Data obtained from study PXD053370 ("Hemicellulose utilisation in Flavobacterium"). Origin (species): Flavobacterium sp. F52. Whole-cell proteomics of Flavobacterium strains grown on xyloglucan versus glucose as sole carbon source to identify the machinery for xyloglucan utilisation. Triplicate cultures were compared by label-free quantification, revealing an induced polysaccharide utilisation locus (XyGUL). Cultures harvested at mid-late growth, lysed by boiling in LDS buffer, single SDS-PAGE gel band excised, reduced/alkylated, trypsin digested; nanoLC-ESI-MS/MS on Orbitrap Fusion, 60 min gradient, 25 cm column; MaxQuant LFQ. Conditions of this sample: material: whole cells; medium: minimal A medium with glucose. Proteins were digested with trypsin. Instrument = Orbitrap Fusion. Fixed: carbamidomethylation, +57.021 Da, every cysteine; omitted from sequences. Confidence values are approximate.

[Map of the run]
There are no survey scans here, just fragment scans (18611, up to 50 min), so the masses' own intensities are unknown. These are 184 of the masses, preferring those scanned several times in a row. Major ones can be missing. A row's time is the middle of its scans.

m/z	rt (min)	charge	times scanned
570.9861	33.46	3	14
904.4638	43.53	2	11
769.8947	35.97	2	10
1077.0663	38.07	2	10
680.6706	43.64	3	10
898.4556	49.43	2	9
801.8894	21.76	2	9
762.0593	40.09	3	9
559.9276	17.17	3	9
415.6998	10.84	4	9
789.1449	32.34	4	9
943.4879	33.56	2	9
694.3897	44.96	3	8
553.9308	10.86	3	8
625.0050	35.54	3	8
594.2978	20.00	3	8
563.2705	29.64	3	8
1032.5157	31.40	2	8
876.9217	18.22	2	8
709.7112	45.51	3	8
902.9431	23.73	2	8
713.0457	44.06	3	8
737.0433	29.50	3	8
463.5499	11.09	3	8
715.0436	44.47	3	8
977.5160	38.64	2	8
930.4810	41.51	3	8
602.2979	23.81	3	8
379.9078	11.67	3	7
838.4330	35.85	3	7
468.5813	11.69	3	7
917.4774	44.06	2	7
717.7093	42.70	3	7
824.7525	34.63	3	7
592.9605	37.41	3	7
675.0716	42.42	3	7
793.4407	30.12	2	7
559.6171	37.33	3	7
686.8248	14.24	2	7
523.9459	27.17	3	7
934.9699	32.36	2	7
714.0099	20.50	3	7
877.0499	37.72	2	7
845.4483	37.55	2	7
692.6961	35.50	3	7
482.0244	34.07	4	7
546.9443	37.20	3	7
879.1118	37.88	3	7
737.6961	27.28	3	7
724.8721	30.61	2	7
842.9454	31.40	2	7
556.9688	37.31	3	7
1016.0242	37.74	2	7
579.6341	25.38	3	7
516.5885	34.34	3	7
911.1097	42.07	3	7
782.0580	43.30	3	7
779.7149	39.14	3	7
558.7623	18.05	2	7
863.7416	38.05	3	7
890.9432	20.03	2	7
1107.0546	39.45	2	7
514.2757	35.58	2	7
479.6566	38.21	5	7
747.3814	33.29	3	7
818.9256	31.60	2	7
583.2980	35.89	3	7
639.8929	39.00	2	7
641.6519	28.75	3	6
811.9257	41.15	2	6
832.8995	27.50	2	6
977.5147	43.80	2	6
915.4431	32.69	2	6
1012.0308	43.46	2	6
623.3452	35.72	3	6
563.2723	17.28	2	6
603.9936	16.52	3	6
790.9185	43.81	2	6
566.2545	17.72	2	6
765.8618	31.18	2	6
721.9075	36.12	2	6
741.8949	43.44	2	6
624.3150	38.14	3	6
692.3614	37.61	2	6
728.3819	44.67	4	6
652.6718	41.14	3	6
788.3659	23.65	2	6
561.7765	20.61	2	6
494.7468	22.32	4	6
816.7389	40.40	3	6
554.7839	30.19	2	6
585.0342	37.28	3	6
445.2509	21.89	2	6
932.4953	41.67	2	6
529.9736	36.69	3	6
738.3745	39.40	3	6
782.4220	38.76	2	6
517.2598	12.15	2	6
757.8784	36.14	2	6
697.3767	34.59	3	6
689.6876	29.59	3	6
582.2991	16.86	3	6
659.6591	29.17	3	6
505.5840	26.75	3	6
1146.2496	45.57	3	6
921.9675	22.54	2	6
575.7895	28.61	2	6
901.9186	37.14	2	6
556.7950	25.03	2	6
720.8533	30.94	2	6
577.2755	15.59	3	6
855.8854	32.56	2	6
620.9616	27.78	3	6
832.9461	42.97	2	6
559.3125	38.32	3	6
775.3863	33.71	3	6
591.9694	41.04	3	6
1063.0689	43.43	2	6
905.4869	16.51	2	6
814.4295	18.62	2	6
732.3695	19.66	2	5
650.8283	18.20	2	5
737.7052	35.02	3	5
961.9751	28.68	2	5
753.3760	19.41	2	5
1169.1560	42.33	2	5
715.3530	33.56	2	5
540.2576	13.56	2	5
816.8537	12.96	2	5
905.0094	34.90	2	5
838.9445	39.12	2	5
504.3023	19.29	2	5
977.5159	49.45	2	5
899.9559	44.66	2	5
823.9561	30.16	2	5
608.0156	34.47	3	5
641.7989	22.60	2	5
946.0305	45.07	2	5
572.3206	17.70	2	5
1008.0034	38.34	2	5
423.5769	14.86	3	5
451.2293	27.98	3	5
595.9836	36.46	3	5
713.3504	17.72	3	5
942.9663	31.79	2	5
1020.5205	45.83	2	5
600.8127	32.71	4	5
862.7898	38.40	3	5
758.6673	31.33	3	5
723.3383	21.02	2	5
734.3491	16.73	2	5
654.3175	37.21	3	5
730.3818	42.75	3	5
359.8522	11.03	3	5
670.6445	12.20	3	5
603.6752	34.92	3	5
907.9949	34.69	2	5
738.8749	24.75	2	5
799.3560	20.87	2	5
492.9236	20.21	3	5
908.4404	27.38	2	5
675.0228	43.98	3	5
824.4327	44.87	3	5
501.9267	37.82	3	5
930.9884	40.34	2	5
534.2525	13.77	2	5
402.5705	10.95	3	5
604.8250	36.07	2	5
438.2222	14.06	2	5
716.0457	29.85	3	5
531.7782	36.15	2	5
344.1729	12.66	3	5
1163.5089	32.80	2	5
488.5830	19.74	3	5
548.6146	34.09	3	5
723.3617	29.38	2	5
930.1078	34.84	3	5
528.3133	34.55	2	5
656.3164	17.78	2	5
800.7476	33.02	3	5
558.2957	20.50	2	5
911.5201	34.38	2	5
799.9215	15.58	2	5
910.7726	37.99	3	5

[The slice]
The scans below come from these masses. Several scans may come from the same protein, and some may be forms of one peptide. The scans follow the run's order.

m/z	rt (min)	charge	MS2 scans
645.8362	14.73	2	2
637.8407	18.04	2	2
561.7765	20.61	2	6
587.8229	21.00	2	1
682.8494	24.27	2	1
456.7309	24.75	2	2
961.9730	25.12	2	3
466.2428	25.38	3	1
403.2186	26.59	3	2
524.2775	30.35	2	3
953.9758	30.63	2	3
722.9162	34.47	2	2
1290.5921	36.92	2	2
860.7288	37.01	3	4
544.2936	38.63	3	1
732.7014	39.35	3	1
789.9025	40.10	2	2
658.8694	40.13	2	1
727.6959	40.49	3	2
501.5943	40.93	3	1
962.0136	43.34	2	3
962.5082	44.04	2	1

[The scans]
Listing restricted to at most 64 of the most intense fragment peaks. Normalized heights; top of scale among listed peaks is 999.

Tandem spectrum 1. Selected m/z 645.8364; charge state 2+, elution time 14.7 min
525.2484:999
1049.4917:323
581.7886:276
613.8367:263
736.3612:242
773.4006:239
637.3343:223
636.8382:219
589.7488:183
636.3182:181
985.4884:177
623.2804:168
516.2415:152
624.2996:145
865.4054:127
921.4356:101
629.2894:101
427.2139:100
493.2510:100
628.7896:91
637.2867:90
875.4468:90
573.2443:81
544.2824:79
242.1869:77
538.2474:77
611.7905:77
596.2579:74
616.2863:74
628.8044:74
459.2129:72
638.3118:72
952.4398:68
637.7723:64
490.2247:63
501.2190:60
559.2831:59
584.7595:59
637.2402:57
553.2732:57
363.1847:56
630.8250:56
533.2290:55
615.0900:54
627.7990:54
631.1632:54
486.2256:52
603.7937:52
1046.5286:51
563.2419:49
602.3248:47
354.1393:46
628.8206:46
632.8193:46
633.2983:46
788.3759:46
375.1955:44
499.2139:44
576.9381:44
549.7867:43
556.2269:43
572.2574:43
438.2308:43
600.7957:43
Proposed peptide: KLPSEISGGM[Oxidation]QK - very strong
Protein: ABC transporter-like protein (metN_1, A0A1G5J628, Flavobacterium anhuiense)
Ion assignments:
b2: 242.1869
y10-CH4SO^2: 493.2510
y10-H2O^2: 516.2415
y10^2: 525.2484
y6-CH4SO: 559.2831
y11^2: 581.7886
parent-CH4SO^2: 613.8367
y6: 623.2804
parent-H2O^2: 636.8382
parent-H2O^2 isotope: 637.3343
y7: 736.3612
y8: 865.4054
y9: 952.4398
y10-CH4SO: 985.4884
y10: 1049.4917

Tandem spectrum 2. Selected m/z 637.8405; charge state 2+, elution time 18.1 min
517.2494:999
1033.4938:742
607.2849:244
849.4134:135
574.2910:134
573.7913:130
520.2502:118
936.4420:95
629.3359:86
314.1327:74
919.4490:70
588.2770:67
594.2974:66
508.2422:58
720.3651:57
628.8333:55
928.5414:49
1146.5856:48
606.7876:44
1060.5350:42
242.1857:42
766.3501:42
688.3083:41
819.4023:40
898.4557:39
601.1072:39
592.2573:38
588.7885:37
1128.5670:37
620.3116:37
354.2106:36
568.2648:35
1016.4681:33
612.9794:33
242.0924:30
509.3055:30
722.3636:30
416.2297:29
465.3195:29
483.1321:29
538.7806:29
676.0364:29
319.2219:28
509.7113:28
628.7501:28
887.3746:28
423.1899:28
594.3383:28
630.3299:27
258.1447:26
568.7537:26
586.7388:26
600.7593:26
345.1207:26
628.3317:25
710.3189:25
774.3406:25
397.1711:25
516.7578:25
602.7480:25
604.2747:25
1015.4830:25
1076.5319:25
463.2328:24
Compared with scan 1, the neutral mass is about 15.99 Da lighter. Shared peaks include scan 1's b2. Shifted by that mass: that scan's y6 to 607.2849, y7 to 720.3651, y8 to 849.4134, y9 to 936.4420, y10 to 1033.4938.
Proposed peptide: KLPSEISGGMQK - very strong
Protein: ABC transporter-like protein (metN_1, A0A1G5J628, Flavobacterium anhuiense)
Ion assignments:
b2: 242.1857
y2-NH3: 258.1447
internal PSE: 314.1327
y4: 463.2328
y10-H2O^2: 508.2422
y10^2: 517.2494
y5: 520.2502
y11^2: 573.7913
y11^2 isotope: 574.2910
y6: 607.2849
parent-H2O^2: 628.8333
parent-NH3^2: 629.3359
y7: 720.3651
y8: 849.4134
y9: 936.4420
y10-H2O: 1015.4830
y10-NH3: 1016.4681
y10: 1033.4938
b11: 1128.5670
y11: 1146.5856

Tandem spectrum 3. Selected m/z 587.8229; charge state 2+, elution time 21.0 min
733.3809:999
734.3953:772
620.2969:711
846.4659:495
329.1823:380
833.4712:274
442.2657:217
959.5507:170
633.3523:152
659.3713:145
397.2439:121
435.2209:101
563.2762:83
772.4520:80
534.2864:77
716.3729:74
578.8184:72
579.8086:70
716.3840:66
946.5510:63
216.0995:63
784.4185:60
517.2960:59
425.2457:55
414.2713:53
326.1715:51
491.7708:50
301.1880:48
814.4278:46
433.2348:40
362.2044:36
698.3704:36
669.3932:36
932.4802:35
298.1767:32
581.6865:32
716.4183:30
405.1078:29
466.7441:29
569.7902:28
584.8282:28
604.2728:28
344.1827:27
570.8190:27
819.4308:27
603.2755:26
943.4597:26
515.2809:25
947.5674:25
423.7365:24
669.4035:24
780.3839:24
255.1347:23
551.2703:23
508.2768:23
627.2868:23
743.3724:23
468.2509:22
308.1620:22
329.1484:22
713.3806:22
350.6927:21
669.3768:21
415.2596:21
Proposed peptide: TNLIIGQSGSGK - very strong
Protein: ABC transporter-like protein (metN_1, A0A1G5J628, Flavobacterium anhuiense)
Ion assignments:
b2: 216.0995
a3: 301.1880
b3: 329.1823
a4: 414.2713
y9^2: 423.7365
y5: 435.2209
b4: 442.2657
y6: 563.2762
parent-H2O^2: 578.8184
y7-NH3: 603.2755
y7: 620.2969
y8: 733.3809
y9: 846.4659
y10: 959.5507

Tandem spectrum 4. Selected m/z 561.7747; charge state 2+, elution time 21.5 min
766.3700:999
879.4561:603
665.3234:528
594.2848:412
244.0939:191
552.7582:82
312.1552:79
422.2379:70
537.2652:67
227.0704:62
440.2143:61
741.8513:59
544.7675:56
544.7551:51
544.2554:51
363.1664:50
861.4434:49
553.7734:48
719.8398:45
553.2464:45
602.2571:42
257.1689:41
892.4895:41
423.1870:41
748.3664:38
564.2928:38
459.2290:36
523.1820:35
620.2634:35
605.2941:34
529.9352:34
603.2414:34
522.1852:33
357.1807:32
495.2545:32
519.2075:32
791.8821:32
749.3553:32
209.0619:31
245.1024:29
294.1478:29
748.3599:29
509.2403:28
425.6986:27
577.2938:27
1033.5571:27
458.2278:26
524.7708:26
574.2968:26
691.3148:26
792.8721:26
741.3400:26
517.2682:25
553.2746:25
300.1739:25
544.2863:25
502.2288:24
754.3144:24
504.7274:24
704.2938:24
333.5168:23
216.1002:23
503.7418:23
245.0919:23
Proposed peptide: DQITAGDFQK - weak or DQLTAGDFQK - weak
The sequence fits with Ile and with Leu.
Protein: DNA-directed RNA polymerase subunit alpha (rpoA, A0ABY0LZM3, Flavobacterium anhuiense)
Ion assignments for the leading candidate:
a2: 216.1002
b2: 244.0939
b3: 357.1807
y3: 422.2379
b4-H2O: 440.2143
b4: 458.2278
y9-H2O^2: 495.2545
y4: 537.2652
y5: 594.2848
y6: 665.3234
y7-H2O: 748.3599
y7: 766.3700
y8-H2O: 861.4434
y8: 879.4561

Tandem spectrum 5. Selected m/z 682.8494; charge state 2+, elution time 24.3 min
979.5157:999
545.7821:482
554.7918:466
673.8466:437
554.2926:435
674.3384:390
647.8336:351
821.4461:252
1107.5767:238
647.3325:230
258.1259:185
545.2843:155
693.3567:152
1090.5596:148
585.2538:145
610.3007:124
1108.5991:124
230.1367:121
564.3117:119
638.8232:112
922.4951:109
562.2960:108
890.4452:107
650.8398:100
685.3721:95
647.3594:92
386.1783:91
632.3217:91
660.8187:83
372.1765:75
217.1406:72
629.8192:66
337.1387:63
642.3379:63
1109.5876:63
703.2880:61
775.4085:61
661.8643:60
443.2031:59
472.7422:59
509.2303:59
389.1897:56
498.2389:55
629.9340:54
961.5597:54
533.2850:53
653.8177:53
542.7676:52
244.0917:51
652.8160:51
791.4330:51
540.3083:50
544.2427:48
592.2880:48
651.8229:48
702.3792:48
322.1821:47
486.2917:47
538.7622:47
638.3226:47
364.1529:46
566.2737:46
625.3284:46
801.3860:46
Proposed peptide: AWQGTKEEIFR - very strong
Protein: ABC transporter-like protein (metN_1, A0A1G5J628, Flavobacterium anhuiense)
Ion assignments:
b2: 258.1259
y2: 322.1821
internal EEI: 372.1765
b3: 386.1783
b4: 443.2031
b5: 544.2427
y9-H2O^2: 545.2843
y9-NH3^2: 545.7821
y9^2: 554.2926
y9^2 isotope: 554.7918
y4: 564.3117
y10-H2O^2: 638.3226
y10-NH3^2: 638.8232
y10^2: 647.3325
y10^2 isotope: 647.8336
parent-H2O^2: 673.8466
parent-NH3^2: 674.3384
y5: 693.3567
b7: 801.3860
y6: 821.4461
y7: 922.4951
y8: 979.5157
y9-NH3: 1090.5596
y9: 1107.5767

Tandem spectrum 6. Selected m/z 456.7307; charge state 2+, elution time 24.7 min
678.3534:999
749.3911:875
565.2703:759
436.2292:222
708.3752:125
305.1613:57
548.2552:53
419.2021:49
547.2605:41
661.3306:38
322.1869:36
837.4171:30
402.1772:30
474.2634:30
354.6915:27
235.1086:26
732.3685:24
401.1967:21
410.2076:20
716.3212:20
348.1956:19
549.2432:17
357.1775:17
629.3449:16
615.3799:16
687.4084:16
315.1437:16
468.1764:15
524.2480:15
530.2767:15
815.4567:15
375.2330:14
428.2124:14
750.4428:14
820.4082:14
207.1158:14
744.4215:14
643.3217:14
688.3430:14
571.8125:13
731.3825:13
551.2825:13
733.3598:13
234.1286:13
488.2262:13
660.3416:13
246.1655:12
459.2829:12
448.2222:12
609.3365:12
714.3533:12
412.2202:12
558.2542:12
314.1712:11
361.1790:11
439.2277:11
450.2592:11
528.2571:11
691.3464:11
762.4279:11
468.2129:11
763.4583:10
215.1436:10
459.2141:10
Proposed peptide: YAIENFR - very strong
Protein: DNA-directed RNA polymerase subunit alpha (rpoA, A0ABY0LZM3, Flavobacterium anhuiense)
Ion assignments:
a2: 207.1158
b2: 235.1086
y2-NH3: 305.1613
internal AIE: 314.1712
y2: 322.1869
b3: 348.1956
internal IEN: 357.1775
y3-NH3: 419.2021
internal AIEN: 428.2124
y3: 436.2292
parent-NH3^2: 448.2222
y4-H2O: 547.2605
y4: 565.2703
y5-H2O: 660.3416
y5-NH3: 661.3306
y5: 678.3534
y6-H2O: 731.3825
y6-NH3: 732.3685
y6: 749.3911

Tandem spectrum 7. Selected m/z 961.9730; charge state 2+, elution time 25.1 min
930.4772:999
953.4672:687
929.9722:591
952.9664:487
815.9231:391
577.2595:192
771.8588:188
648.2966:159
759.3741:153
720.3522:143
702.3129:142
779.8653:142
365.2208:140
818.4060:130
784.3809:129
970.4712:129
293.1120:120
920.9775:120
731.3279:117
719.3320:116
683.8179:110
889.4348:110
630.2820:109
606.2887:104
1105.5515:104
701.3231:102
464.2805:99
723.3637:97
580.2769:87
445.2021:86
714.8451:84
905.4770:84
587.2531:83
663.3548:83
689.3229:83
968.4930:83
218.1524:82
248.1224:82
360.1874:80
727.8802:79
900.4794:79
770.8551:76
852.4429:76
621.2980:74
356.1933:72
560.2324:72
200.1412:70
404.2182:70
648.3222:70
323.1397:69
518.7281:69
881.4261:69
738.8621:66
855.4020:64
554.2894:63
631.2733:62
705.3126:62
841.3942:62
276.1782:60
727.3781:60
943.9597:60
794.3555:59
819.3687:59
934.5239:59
Proposed peptide: EYIGNAAVHGQM[Oxidation]ATVFAK - very strong
Protein: Acyl-coenzyme A oxidase (SAMN02927916_2445, A0ABY0LRB4, Flavobacterium anhuiense)
Ion assignments:
y2: 218.1524
b2: 293.1120
internal IGNA: 356.1933
y3: 365.2208
b4-H2O: 445.2021
y4: 464.2805
b5-NH3: 560.2324
b5: 577.2595
b6-H2O: 630.2820
b6-NH3: 631.2733
b6: 648.2966
b7-H2O: 701.3231
b7-NH3: 702.3129
b7: 719.3320
y15-CH4SO^2: 727.3781
y15-CH4SO^2 isotope: 727.8802
y15^2: 759.3741
b15-H2O^2: 770.8551
b15^2: 779.8653
y16^2: 815.9231
b8: 818.4060
parent-CH4SO^2: 929.9722
parent-CH4SO^2 isotope: 930.4772
parent-H2O^2: 952.9664
parent-NH3^2: 953.4672
y9: 968.4930
y10: 1105.5515

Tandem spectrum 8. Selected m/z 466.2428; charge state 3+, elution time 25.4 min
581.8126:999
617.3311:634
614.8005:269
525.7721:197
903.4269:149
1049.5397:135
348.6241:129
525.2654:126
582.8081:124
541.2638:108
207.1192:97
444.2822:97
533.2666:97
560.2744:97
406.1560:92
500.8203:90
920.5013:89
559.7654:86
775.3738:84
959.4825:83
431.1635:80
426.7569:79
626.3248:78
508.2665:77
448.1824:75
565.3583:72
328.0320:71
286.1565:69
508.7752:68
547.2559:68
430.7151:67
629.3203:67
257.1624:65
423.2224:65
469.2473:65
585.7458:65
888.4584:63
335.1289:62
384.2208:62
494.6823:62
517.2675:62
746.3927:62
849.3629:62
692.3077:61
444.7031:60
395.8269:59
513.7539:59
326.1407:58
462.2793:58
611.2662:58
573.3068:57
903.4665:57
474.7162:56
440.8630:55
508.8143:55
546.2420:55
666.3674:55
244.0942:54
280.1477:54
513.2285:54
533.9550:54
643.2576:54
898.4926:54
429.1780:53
Proposed peptide: YAIENFRVEQK - strong
Protein: DNA-directed RNA polymerase subunit alpha (rpoA, A0ABY0LZM3, Flavobacterium anhuiense)
Ion assignments:
y2-H2O: 257.1624
y8^2: 525.2654
y9-NH3^2: 573.3068
y9^2: 581.8126
y10^2: 617.3311
y7-NH3: 903.4665
y7: 920.5013
y8: 1049.5397

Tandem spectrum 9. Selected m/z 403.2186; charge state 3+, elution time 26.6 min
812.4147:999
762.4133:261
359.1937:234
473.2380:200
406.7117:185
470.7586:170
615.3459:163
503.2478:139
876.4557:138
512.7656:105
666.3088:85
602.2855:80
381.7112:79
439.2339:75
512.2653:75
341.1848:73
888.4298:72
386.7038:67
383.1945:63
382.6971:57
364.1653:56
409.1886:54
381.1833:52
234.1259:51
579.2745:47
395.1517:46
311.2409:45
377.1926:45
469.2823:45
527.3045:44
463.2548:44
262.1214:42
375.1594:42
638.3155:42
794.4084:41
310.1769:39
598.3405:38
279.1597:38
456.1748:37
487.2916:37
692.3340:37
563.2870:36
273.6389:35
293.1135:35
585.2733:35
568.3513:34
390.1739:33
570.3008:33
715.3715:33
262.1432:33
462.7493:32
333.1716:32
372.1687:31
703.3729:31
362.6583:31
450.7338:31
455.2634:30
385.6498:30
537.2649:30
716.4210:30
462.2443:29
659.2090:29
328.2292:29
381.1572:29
Proposed peptide: AIFNFQKPDK - very strong
Protein: DNA-directed RNA polymerase subunit alpha (rpoA, A0ABY0LZM3, Flavobacterium anhuiense)
Ion assignments:
y2: 262.1432
y3-H2O: 341.1848
y3: 359.1937
y6^2: 381.7112
internal FNF: 409.1886
y4-H2O: 469.2823
y4: 487.2916
y8^2: 512.2653
y5: 615.3459
y6: 762.4133
y7: 876.4557

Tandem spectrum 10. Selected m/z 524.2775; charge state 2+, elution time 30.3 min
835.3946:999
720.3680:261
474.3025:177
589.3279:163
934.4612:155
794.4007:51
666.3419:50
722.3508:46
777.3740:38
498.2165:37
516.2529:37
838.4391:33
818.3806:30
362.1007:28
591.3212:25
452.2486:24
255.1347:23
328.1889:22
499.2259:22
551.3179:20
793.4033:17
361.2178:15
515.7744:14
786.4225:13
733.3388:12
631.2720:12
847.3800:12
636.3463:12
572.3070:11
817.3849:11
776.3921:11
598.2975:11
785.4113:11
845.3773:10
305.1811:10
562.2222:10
Proposed peptide: LVDMDLSVR - very strong
Protein: DNA-directed RNA polymerase subunit alpha (rpoA, A0ABY0LZM3, Flavobacterium anhuiense)
Ion assignments:
b3: 328.1889
y3: 361.2178
internal DMD: 362.1007
y4: 474.3025
y5-NH3: 572.3070
y5: 589.3279
y6: 720.3680
y7-H2O: 817.3849
y7: 835.3946
y8: 934.4612

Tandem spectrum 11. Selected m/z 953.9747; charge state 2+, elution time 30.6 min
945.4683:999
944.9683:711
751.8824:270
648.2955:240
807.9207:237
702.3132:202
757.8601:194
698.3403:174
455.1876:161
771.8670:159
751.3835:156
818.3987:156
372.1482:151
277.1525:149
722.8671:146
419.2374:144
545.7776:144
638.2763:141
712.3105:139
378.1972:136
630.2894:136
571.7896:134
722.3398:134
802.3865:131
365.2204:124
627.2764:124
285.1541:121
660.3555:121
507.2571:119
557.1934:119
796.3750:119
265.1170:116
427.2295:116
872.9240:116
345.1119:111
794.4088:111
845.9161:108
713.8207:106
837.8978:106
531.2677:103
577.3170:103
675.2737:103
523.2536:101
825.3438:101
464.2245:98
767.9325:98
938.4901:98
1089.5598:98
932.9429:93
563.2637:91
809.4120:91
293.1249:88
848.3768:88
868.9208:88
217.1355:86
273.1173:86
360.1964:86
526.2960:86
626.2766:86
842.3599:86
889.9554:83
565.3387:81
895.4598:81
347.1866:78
Compared with scan 7, the neutral mass is about 16.00 Da lighter. The peaks in common include scan 7's b6, b8 and y3. Shifted by that mass, divided by the ion's charge: scan 7's b15^2 to 771.8670, y10 to 1089.5598, y15^2 to 751.3835, y16^2 to 807.9207.
Proposed peptide: EYIGNAAVHGQMATVFAK - very strong
Protein: Acyl-coenzyme A oxidase (SAMN02927916_2445, A0ABY0LRB4, Flavobacterium anhuiense)
Ion assignments:
a2: 265.1170
internal YI: 277.1525
internal IGN: 285.1541
y3: 365.2204
a3: 378.1972
y5: 565.3387
b6-H2O: 630.2894
b6: 648.2955
b7-NH3: 702.3132
b14-NH3^2: 713.8207
b14^2: 722.3398
y14^2: 722.8671
y15^2: 751.3835
y15^2 isotope: 751.8824
b15^2: 771.8670
y16^2: 807.9207
b8: 818.3987
y8: 895.4598
parent-H2O^2: 944.9683
parent-NH3^2: 945.4683
y10: 1089.5598

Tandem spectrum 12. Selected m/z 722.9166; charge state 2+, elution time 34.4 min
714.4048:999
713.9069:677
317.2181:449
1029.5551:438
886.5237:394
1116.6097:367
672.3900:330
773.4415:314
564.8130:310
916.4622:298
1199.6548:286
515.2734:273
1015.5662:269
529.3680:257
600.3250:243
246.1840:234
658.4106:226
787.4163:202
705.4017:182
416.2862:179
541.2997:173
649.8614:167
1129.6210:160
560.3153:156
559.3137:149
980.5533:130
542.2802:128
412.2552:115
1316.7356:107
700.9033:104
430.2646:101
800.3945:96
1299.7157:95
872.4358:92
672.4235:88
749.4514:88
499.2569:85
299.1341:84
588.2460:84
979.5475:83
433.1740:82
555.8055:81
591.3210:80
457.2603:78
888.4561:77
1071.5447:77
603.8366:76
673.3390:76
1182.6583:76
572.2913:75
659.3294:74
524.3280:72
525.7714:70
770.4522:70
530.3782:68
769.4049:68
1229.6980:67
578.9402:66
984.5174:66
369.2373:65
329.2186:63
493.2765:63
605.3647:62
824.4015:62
Proposed peptide: KSLTELDELVAVK - very strong
Protein: DNA-directed RNA polymerase subunit alpha (rpoA, A0ABY0LZM3, Flavobacterium anhuiense)
Ion assignments:
y2: 246.1840
y3: 317.2181
b3: 329.2186
b4-H2O: 412.2552
y4: 416.2862
b4: 430.2646
b9^2: 515.2734
y5: 529.3680
b5-H2O: 541.2997
b5-NH3: 542.2802
b10-H2O^2: 555.8055
b5: 559.3137
b10^2: 564.8130
b11-H2O^2: 591.3210
b11^2: 600.3250
b12^2: 649.8614
y6: 658.4106
b6: 672.3900
parent-H2O^2: 713.9069
parent-NH3^2: 714.4048
b7-H2O: 769.4049
y7: 773.4415
b7: 787.4163
y8: 886.5237
b8: 916.4622
y9: 1015.5662
b9: 1029.5551
y10: 1116.6097
b11: 1199.6548
y11: 1229.6980
y12-NH3: 1299.7157
y12: 1316.7356

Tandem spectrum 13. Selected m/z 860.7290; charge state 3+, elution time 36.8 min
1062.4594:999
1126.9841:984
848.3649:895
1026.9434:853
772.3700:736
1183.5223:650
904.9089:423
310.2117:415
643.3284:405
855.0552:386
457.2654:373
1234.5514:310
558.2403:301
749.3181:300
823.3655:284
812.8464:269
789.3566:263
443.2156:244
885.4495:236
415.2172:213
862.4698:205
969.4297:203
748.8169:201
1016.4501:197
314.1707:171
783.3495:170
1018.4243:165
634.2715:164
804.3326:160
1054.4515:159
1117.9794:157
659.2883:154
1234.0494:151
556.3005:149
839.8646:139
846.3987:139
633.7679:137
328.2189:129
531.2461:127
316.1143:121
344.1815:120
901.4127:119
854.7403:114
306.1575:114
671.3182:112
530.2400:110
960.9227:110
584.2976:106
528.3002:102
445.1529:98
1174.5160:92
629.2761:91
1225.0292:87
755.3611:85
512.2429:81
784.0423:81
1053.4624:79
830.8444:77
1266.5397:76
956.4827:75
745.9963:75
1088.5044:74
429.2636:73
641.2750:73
Proposed peptide: ITLEADEIAQTESYDEESLHMR - very strong
Protein: DNA-directed RNA polymerase subunit alpha (rpoA, A0ABY0LZM3, Flavobacterium anhuiense)
Ion assignments:
y2: 306.1575
b3-H2O: 310.2117
internal LEA: 314.1707
internal EAD: 316.1143
b3: 328.2189
internal TLE: 344.1815
internal TLEA: 415.2172
y3: 443.2156
internal EADE: 445.1529
b4: 457.2654
b5: 528.3002
y4: 556.3005
y10^2: 633.7679
y10^2 isotope: 634.2715
b6: 643.3284
y12^2: 748.8169
y12^2 isotope: 749.3181
b7: 772.3700
y13-NH3^2: 804.3326
y13^2: 812.8464
y14-NH3^2: 839.8646
y14^2: 848.3649
parent-NH3^3: 855.0552
b8: 885.4495
y7: 901.4127
y15^2: 904.9089
b9: 956.4827
y16-NH3^2: 960.9227
y16^2: 969.4297
y8: 1016.4501
y17-NH3^2: 1018.4243
y17^2: 1026.9434
y18-H2O^2: 1053.4624
y18^2: 1062.4594
y19-H2O^2: 1117.9794
y19^2: 1126.9841
y20-H2O^2: 1174.5160
y20^2: 1183.5223
y21-H2O^2: 1225.0292
y21^2: 1234.0494
y21^2 isotope: 1234.5514
y10: 1266.5397

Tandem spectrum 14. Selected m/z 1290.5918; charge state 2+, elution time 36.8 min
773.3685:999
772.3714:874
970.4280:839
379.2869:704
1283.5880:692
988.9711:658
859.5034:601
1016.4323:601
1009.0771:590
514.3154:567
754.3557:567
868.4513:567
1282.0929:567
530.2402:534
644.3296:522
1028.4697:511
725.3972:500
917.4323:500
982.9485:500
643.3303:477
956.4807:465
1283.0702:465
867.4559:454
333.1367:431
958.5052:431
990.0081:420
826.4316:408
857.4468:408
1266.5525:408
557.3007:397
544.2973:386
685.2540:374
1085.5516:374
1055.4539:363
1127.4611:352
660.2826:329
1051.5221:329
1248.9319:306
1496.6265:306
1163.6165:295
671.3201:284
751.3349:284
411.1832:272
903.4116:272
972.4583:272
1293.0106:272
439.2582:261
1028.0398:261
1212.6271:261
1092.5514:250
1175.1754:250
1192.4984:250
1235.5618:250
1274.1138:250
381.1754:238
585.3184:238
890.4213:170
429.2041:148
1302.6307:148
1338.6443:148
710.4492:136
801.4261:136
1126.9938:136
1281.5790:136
Same neutral mass as scan 13, at another charge and at about the same time. Shared peaks include that scan's b6, b7, b9, y8, y10 and y19^2.
Proposed peptide: ITLEADEIAQTESYDEESLHMR - strong
Protein: DNA-directed RNA polymerase subunit alpha (rpoA, A0ABY0LZM3, Flavobacterium anhuiense)
Ion assignments:
b4-H2O: 439.2582
b6: 643.3303
b7-H2O: 754.3557
b7: 772.3714
b8-H2O: 867.4559
b9: 956.4807
y8: 1016.4323
y19^2: 1126.9938
y10: 1266.5525
parent-H2O^2: 1281.5790
parent-NH3^2: 1282.0929
y12: 1496.6265

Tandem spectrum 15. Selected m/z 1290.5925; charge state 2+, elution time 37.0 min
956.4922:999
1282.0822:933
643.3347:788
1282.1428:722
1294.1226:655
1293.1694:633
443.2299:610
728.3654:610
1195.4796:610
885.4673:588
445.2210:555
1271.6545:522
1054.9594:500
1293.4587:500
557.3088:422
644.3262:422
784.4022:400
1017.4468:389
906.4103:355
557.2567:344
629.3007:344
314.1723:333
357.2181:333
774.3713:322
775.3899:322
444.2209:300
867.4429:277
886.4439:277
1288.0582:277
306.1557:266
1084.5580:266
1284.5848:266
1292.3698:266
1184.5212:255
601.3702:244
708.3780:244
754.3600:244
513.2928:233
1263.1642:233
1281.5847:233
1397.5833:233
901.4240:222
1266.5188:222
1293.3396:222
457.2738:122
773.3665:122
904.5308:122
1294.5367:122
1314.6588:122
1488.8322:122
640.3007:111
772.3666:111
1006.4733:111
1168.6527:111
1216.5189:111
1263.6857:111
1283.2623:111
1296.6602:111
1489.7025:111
The same precursor as scan 14 and at about the same time. The peaks in common include that scan's b6, b7 and b9.
Proposed peptide: ITLEADEIAQTESYDEESLHMR - strong
Protein: DNA-directed RNA polymerase subunit alpha (rpoA, A0ABY0LZM3, Flavobacterium anhuiense)
Ion assignments:
y2: 306.1557
internal LEA: 314.1723
b4: 457.2738
b6: 643.3347
b7-H2O: 754.3600
b7: 772.3666
b8-H2O: 867.4429
b8: 885.4673
y7: 901.4240
b9: 956.4922
b10: 1084.5580
y10: 1266.5188
parent-H2O^2: 1281.5847
parent-NH3^2: 1282.0822
b12-H2O: 1296.6602
b12: 1314.6588

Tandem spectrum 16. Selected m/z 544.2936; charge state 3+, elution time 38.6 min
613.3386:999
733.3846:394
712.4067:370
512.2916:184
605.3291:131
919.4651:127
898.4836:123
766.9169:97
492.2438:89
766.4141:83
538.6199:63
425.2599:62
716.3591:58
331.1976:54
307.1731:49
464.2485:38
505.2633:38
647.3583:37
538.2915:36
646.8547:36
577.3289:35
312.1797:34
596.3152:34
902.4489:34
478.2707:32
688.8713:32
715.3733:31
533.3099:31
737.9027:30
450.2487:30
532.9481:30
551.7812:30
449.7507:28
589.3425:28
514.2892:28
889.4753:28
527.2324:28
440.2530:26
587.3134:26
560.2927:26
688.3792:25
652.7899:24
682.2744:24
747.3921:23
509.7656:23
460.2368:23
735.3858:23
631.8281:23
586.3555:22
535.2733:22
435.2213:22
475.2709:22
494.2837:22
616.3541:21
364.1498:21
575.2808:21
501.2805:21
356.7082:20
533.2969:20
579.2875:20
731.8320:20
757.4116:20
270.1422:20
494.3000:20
Proposed peptide: KSEFINWITSLHR - very strong
Protein: NADPH--hemoprotein reductase (cysJ, A0AAC9D2M9, Flavobacterium anhuiense)
Ion assignments:
y5^2: 307.1731
y2: 312.1797
internal SEF: 364.1498
y3: 425.2599
a4: 464.2485
b4: 492.2438
y4-H2O: 494.2837
y8-NH3^2: 505.2633
b8^2: 509.7656
y4: 512.2916
parent-H2O^3: 538.2915
parent-NH3^3: 538.6199
b9-NH3^2: 551.7812
b9^2: 560.2927
a5: 577.3289
b5-H2O: 587.3134
y5-NH3: 596.3152
b5: 605.3291
y5: 613.3386

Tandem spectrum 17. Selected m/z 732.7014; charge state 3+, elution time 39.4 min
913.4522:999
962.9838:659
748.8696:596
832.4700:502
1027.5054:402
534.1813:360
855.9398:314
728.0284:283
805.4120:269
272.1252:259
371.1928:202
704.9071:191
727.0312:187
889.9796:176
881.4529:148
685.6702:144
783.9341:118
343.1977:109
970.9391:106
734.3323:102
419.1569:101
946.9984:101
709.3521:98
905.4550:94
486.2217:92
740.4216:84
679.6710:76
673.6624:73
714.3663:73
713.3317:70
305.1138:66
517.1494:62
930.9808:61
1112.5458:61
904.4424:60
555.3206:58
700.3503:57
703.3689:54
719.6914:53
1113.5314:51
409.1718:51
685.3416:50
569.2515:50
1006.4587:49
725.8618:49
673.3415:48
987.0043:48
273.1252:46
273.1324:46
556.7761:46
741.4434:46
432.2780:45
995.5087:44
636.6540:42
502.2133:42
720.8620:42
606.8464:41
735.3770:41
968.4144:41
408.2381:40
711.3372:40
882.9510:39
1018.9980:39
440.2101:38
Proposed peptide: AAEVDTLGDLVSFNKNDLM[Oxidation]K - strong
Protein: DNA-directed RNA polymerase subunit alpha (rpoA, A0ABY0LZM3, Flavobacterium anhuiense)
Ion assignments:
b3: 272.1252
a4: 343.1977
b4: 371.1928
b5: 486.2217
y9^2: 556.7761
b6-H2O: 569.2515
y18^3: 685.3416
b7: 700.3503
parent-NH3^3: 727.0312
y13^2: 748.8696
y14^2: 805.4120
y15^2: 855.9398
y16-CH4SO^2: 881.4529
y16-H2O^2: 904.4424
y16^2: 913.4522
y17^2: 962.9838
y18-CH4SO^2: 995.5087
y18-NH3^2: 1018.9980
y18^2: 1027.5054
y9: 1112.5458

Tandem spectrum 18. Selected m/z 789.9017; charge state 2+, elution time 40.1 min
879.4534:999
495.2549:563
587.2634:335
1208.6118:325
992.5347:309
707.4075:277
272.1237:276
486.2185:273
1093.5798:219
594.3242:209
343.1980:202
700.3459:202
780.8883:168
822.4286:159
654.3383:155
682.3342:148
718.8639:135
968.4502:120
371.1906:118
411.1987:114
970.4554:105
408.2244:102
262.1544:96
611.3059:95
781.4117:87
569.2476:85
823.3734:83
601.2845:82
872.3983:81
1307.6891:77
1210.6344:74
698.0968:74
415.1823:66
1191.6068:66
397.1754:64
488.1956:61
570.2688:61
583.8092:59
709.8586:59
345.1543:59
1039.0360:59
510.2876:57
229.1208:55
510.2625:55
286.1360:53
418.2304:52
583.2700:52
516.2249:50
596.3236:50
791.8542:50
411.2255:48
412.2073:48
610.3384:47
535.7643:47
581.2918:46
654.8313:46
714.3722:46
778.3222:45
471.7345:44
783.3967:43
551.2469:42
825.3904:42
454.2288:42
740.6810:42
Compared with scan 17, the neutral mass is about 617.29 Da lighter. Shared peaks include scan 17's b3, b4, b5 and b7. Moved by the same mass, divided by the ion's charge: scan 17's y9 to 495.2549 (y4 here), y17^2 to 654.3383 (y12^2 here), y18^2 to 718.8639 (y13^2 here).
Proposed peptide: AAEVDTLGDLVSFNK - very strong
Protein: DNA-directed RNA polymerase subunit alpha (rpoA, A0ABY0LZM3, Flavobacterium anhuiense)
Ion assignments:
b3: 272.1237
internal LGD: 286.1360
a4: 343.1980
b4: 371.1906
y3: 408.2244
internal AEVD: 415.1823
b5: 486.2185
y4: 495.2549
b6-H2O: 569.2476
b6: 587.2634
y5: 594.3242
y12^2: 654.3383
b7-H2O: 682.3342
b7: 700.3459
y6: 707.4075
y13-H2O^2: 709.8586
y13^2: 718.8639
parent-H2O^2: 780.8883
y7: 822.4286
b9: 872.3983
y8: 879.4534
y9: 992.5347
y10: 1093.5798
y11: 1208.6118
y12: 1307.6891

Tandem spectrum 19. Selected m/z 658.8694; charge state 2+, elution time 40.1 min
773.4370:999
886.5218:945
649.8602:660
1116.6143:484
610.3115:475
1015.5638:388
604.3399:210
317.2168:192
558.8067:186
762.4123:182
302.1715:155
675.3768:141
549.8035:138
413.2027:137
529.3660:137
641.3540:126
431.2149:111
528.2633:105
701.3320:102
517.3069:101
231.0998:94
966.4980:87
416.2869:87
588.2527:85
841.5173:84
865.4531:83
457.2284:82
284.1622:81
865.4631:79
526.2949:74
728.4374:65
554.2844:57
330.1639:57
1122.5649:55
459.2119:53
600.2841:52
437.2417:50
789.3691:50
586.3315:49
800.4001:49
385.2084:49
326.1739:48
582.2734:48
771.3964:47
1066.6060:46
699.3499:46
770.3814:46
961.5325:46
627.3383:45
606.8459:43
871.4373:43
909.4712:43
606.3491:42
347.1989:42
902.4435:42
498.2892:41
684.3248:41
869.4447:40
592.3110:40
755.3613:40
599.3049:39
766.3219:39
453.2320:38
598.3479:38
Against scan 12, this peptide measures about 128.09 Da lighter. Recurring here: scan 12's y3, y4, y5, y7, y8, y9 and y10. Shifted by that mass: that scan's b4 to 302.1715 (b3 here), b5 to 431.2149 (b4 here).
Proposed peptide: SLTELDELVAVK - very strong
Protein: DNA-directed RNA polymerase subunit alpha (rpoA, A0ABY0LZM3, Flavobacterium anhuiense)
Ion assignments:
b3-H2O: 284.1622
b3: 302.1715
y3: 317.2168
b4-H2O: 413.2027
y4: 416.2869
b4: 431.2149
internal DELV: 457.2284
b5-H2O: 526.2949
y5: 529.3660
y10-H2O^2: 549.8035
y10^2: 558.8067
y11-H2O^2: 606.3491
y11-NH3^2: 606.8459
parent-H2O^2: 649.8602
y7: 773.4370
y8: 886.5218
y9: 1015.5638
y10: 1116.6143

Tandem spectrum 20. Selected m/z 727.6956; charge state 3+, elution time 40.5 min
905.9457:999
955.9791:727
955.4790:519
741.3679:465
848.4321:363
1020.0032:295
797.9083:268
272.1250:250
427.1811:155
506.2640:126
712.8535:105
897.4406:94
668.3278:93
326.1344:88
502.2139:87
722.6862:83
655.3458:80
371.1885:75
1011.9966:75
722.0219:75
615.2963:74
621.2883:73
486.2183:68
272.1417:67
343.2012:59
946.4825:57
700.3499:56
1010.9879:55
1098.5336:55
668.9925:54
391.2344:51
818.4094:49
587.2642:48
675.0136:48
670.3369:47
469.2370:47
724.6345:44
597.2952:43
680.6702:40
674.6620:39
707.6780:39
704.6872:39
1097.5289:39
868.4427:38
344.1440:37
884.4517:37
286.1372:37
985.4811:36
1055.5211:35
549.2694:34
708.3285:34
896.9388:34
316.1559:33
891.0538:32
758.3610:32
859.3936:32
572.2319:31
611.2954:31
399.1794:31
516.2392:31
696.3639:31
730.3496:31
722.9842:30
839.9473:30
Against scan 17, this peptide measures about 15.02 Da lighter. The peaks in common include that scan's b3, b4, b5 and b7. Moved by the same mass, divided by the ion's charge: that scan's y9 to 1097.5289, y9^2 to 549.2694, y13^2 to 741.3679, y14^2 to 797.9083, y15^2 to 848.4321.
Proposed peptide: AAEVDTLGDLVSFNKN[Deamidated]DLMK - strong
Protein: DNA-directed RNA polymerase subunit alpha (rpoA, A0ABY0LZM3, Flavobacterium anhuiense)
Ion assignments:
b3: 272.1250
internal LGD: 286.1372
internal EVD-H2O: 326.1344
internal EVD: 344.1440
b4: 371.1885
y3: 391.2344
b5: 486.2183
y4: 506.2640
y9^2: 549.2694
b6: 587.2642
y5: 621.2883
y11^2: 655.3458
b7: 700.3499
y12^2: 712.8535
parent-NH3^3: 722.0219
y13^2: 741.3679
y14^2: 797.9083
y15^2: 848.4321
y16-H2O^2: 896.9388
y16-NH3^2: 897.4406
y16^2: 905.9457
y17-H2O^2: 946.4825
y17^2: 955.4790
y17^2 isotope: 955.9791
b10: 985.4811
y18-H2O^2: 1010.9879
y18^2: 1020.0032
y19^2: 1055.5211
y9: 1097.5289

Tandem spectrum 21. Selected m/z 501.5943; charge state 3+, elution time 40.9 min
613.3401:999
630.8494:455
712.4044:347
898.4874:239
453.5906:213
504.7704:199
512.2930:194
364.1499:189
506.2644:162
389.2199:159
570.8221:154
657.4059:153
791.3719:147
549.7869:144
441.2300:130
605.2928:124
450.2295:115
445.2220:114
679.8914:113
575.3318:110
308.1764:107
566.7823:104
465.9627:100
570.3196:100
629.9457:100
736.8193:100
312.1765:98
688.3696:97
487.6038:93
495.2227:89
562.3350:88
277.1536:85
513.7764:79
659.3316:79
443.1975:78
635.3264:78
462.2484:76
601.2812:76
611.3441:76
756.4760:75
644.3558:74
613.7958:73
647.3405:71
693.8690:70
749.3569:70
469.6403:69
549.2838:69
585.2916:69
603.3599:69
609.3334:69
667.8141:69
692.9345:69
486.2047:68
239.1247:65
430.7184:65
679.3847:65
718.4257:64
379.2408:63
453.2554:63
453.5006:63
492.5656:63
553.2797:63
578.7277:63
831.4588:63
Compared with scan 16, the neutral mass is about 128.10 Da lighter. The peaks in common include that scan's y2, y4 and y5. Shifted by that mass: scan 16's b4 to 364.1499 (b3 here).
Proposed peptide: SEFINWITSLHR - strong
Protein: NADPH--hemoprotein reductase (cysJ, A0AAC9D2M9, Flavobacterium anhuiense)
Ion assignments:
y2: 312.1765
b3: 364.1499
y8-H2O^2: 504.7704
y4: 512.2930
y8^2: 513.7764
y9^2: 570.3196
y5: 613.3401

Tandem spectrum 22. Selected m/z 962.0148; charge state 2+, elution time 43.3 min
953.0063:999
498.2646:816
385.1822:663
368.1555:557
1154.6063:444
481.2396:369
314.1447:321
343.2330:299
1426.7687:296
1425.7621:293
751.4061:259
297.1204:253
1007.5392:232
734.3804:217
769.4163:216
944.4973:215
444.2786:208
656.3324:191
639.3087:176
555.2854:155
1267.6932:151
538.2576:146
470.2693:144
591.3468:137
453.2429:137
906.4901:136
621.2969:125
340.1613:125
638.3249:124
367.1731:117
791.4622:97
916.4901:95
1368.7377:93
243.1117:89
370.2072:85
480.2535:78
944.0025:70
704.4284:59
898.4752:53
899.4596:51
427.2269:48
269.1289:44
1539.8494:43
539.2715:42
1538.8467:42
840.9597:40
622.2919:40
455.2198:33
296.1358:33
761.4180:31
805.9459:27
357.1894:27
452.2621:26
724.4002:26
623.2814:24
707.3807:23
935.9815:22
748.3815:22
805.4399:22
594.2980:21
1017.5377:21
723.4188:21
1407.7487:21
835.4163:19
Proposed peptide: QNAAIGTIFTDSIFTPVK - very strong
Protein: DNA-directed RNA polymerase subunit alpha (rpoA, A0ABY0LZM3, Flavobacterium anhuiense)
Ion assignments:
b2: 243.1117
b3-H2O: 296.1358
b3-NH3: 297.1204
b3: 314.1447
y3: 343.2330
a4: 357.1894
b4-H2O: 367.1731
b4-NH3: 368.1555
internal NAAI: 370.2072
b4: 385.1822
y4: 444.2786
a5: 470.2693
b5-H2O: 480.2535
b5-NH3: 481.2396
b5: 498.2646
b6-NH3: 538.2576
b6: 555.2854
y5: 591.3468
b7-H2O: 638.3249
b7-NH3: 639.3087
b7: 656.3324
y6: 704.4284
b8-H2O: 751.4061
y14-NH3^2: 761.4180
b8: 769.4163
y7: 791.4622
y15^2: 805.4399
y15^2 isotope: 805.9459
y16^2: 840.9597
b9-H2O: 898.4752
b9-NH3: 899.4596
y8: 906.4901
b9: 916.4901
parent-H2O^2: 953.0063
y9: 1007.5392
b10: 1017.5377
y10: 1154.6063
y11: 1267.6932
y12: 1368.7377
y13-H2O: 1407.7487
y13: 1425.7621
y13 isotope: 1426.7687
y14: 1538.8467
y14 isotope: 1539.8494

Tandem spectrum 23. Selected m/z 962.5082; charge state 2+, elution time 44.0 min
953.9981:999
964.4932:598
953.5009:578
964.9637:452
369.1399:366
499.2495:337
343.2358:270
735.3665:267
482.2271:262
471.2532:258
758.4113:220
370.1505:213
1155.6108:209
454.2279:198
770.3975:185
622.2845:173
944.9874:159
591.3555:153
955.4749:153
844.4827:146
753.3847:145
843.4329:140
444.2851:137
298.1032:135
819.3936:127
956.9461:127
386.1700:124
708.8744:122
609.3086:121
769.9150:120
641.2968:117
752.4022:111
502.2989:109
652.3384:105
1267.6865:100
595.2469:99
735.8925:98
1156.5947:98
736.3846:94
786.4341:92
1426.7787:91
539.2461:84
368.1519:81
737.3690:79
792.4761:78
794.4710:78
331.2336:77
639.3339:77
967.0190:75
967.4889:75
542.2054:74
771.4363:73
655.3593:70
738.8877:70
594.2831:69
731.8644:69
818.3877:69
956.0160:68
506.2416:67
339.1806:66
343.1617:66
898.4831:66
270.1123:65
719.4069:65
Compared with scan 22, this peptide measures about 0.99 Da heavier. The peaks in common include that scan's y3, y4, y5 and y11. Moved by the same mass: scan 22's b4 to 386.1700, b5 to 499.2495, b8 to 770.3975.
Proposed peptide: QN[Deamidated]AAIGTIFTDSIFTPVK - moderate
Protein: DNA-directed RNA polymerase subunit alpha (rpoA, A0ABY0LZM3, Flavobacterium anhuiense), if the peptide is right
Ion assignments:
b3-NH3: 298.1032
y3: 343.2358
b4-H2O: 368.1519
b4-NH3: 369.1399
b4: 386.1700
y4: 444.2851
b5-NH3: 482.2271
b5: 499.2495
b6-NH3: 539.2461
y5: 591.3555
b8-H2O: 752.4022
b8-NH3: 753.3847
y14^2: 769.9150
b8: 770.3975
y17^2: 898.4831
parent-H2O^2: 953.5009
parent-NH3^2: 953.9981
y11: 1267.6865

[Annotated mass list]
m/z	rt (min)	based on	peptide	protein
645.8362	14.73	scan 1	KLPSEISGGM[Oxidation]QK	ABC transporter-like protein (A0A1G5J628)
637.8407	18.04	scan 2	KLPSEISGGMQK	ABC transporter-like protein (A0A1G5J628)
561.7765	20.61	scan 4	DQITAGDFQK (I or L uncertain)	rpoA
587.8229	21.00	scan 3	TNLIIGQSGSGK	ABC transporter-like protein (A0A1G5J628)
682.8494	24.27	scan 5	AWQGTKEEIFR	ABC transporter-like protein (A0A1G5J628)
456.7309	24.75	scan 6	YAIENFR	rpoA
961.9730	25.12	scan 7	EYIGNAAVHGQM[Oxidation]ATVFAK	Acyl-coenzyme A oxidase (A0ABY0LRB4)
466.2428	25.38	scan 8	YAIENFRVEQK	rpoA
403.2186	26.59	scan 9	AIFNFQKPDK	rpoA
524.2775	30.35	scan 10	LVDMDLSVR	rpoA
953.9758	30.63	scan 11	EYIGNAAVHGQMATVFAK	Acyl-coenzyme A oxidase (A0ABY0LRB4)
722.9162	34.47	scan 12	KSLTELDELVAVK	rpoA
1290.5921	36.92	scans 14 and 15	ITLEADEIAQTESYDEESLHMR	rpoA
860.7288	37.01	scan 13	ITLEADEIAQTESYDEESLHMR	rpoA
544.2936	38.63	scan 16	KSEFINWITSLHR	cysJ
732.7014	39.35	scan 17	AAEVDTLGDLVSFNKNDLM[Oxidation]K	rpoA
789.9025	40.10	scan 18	AAEVDTLGDLVSFNK	rpoA
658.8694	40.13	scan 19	SLTELDELVAVK	rpoA
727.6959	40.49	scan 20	AAEVDTLGDLVSFNKN[Deamidated]DLMK	rpoA
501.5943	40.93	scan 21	SEFINWITSLHR	cysJ
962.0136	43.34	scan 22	QNAAIGTIFTDSIFTPVK	rpoA
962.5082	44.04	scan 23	QN[Deamidated]AAIGTIFTDSIFTPVK (uncertain)	rpoA, if the peptide is right

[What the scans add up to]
- Scans 1, 2, 3 and 5: 3 peptides of ABC transporter-like protein (metN_1, A0A1G5J628, Flavobacterium anhuiense). These scans cover residues 29-40, 133-144 and 217-227 of its 254 residues.
- Scans 4, 6, 8, 9, 10, 12, 13, 14, 15, 17, 18, 19, 20 and 22: 11 peptides of DNA-directed RNA polymerase subunit alpha (rpoA, A0ABY0LZM3, Flavobacterium anhuiense). These scans cover residues 2-11, 108-117, 161-178, 182-192, 233-254, 261-269, 276-295 and 302-314 of its 330 residues. Scan 23 may belong here too.
- Scans 16 and 21: 2 peptides of NADPH--hemoprotein reductase (cysJ, A0AAC9D2M9, Flavobacterium anhuiense). These scans cover residues 108-120 of its 727 residues.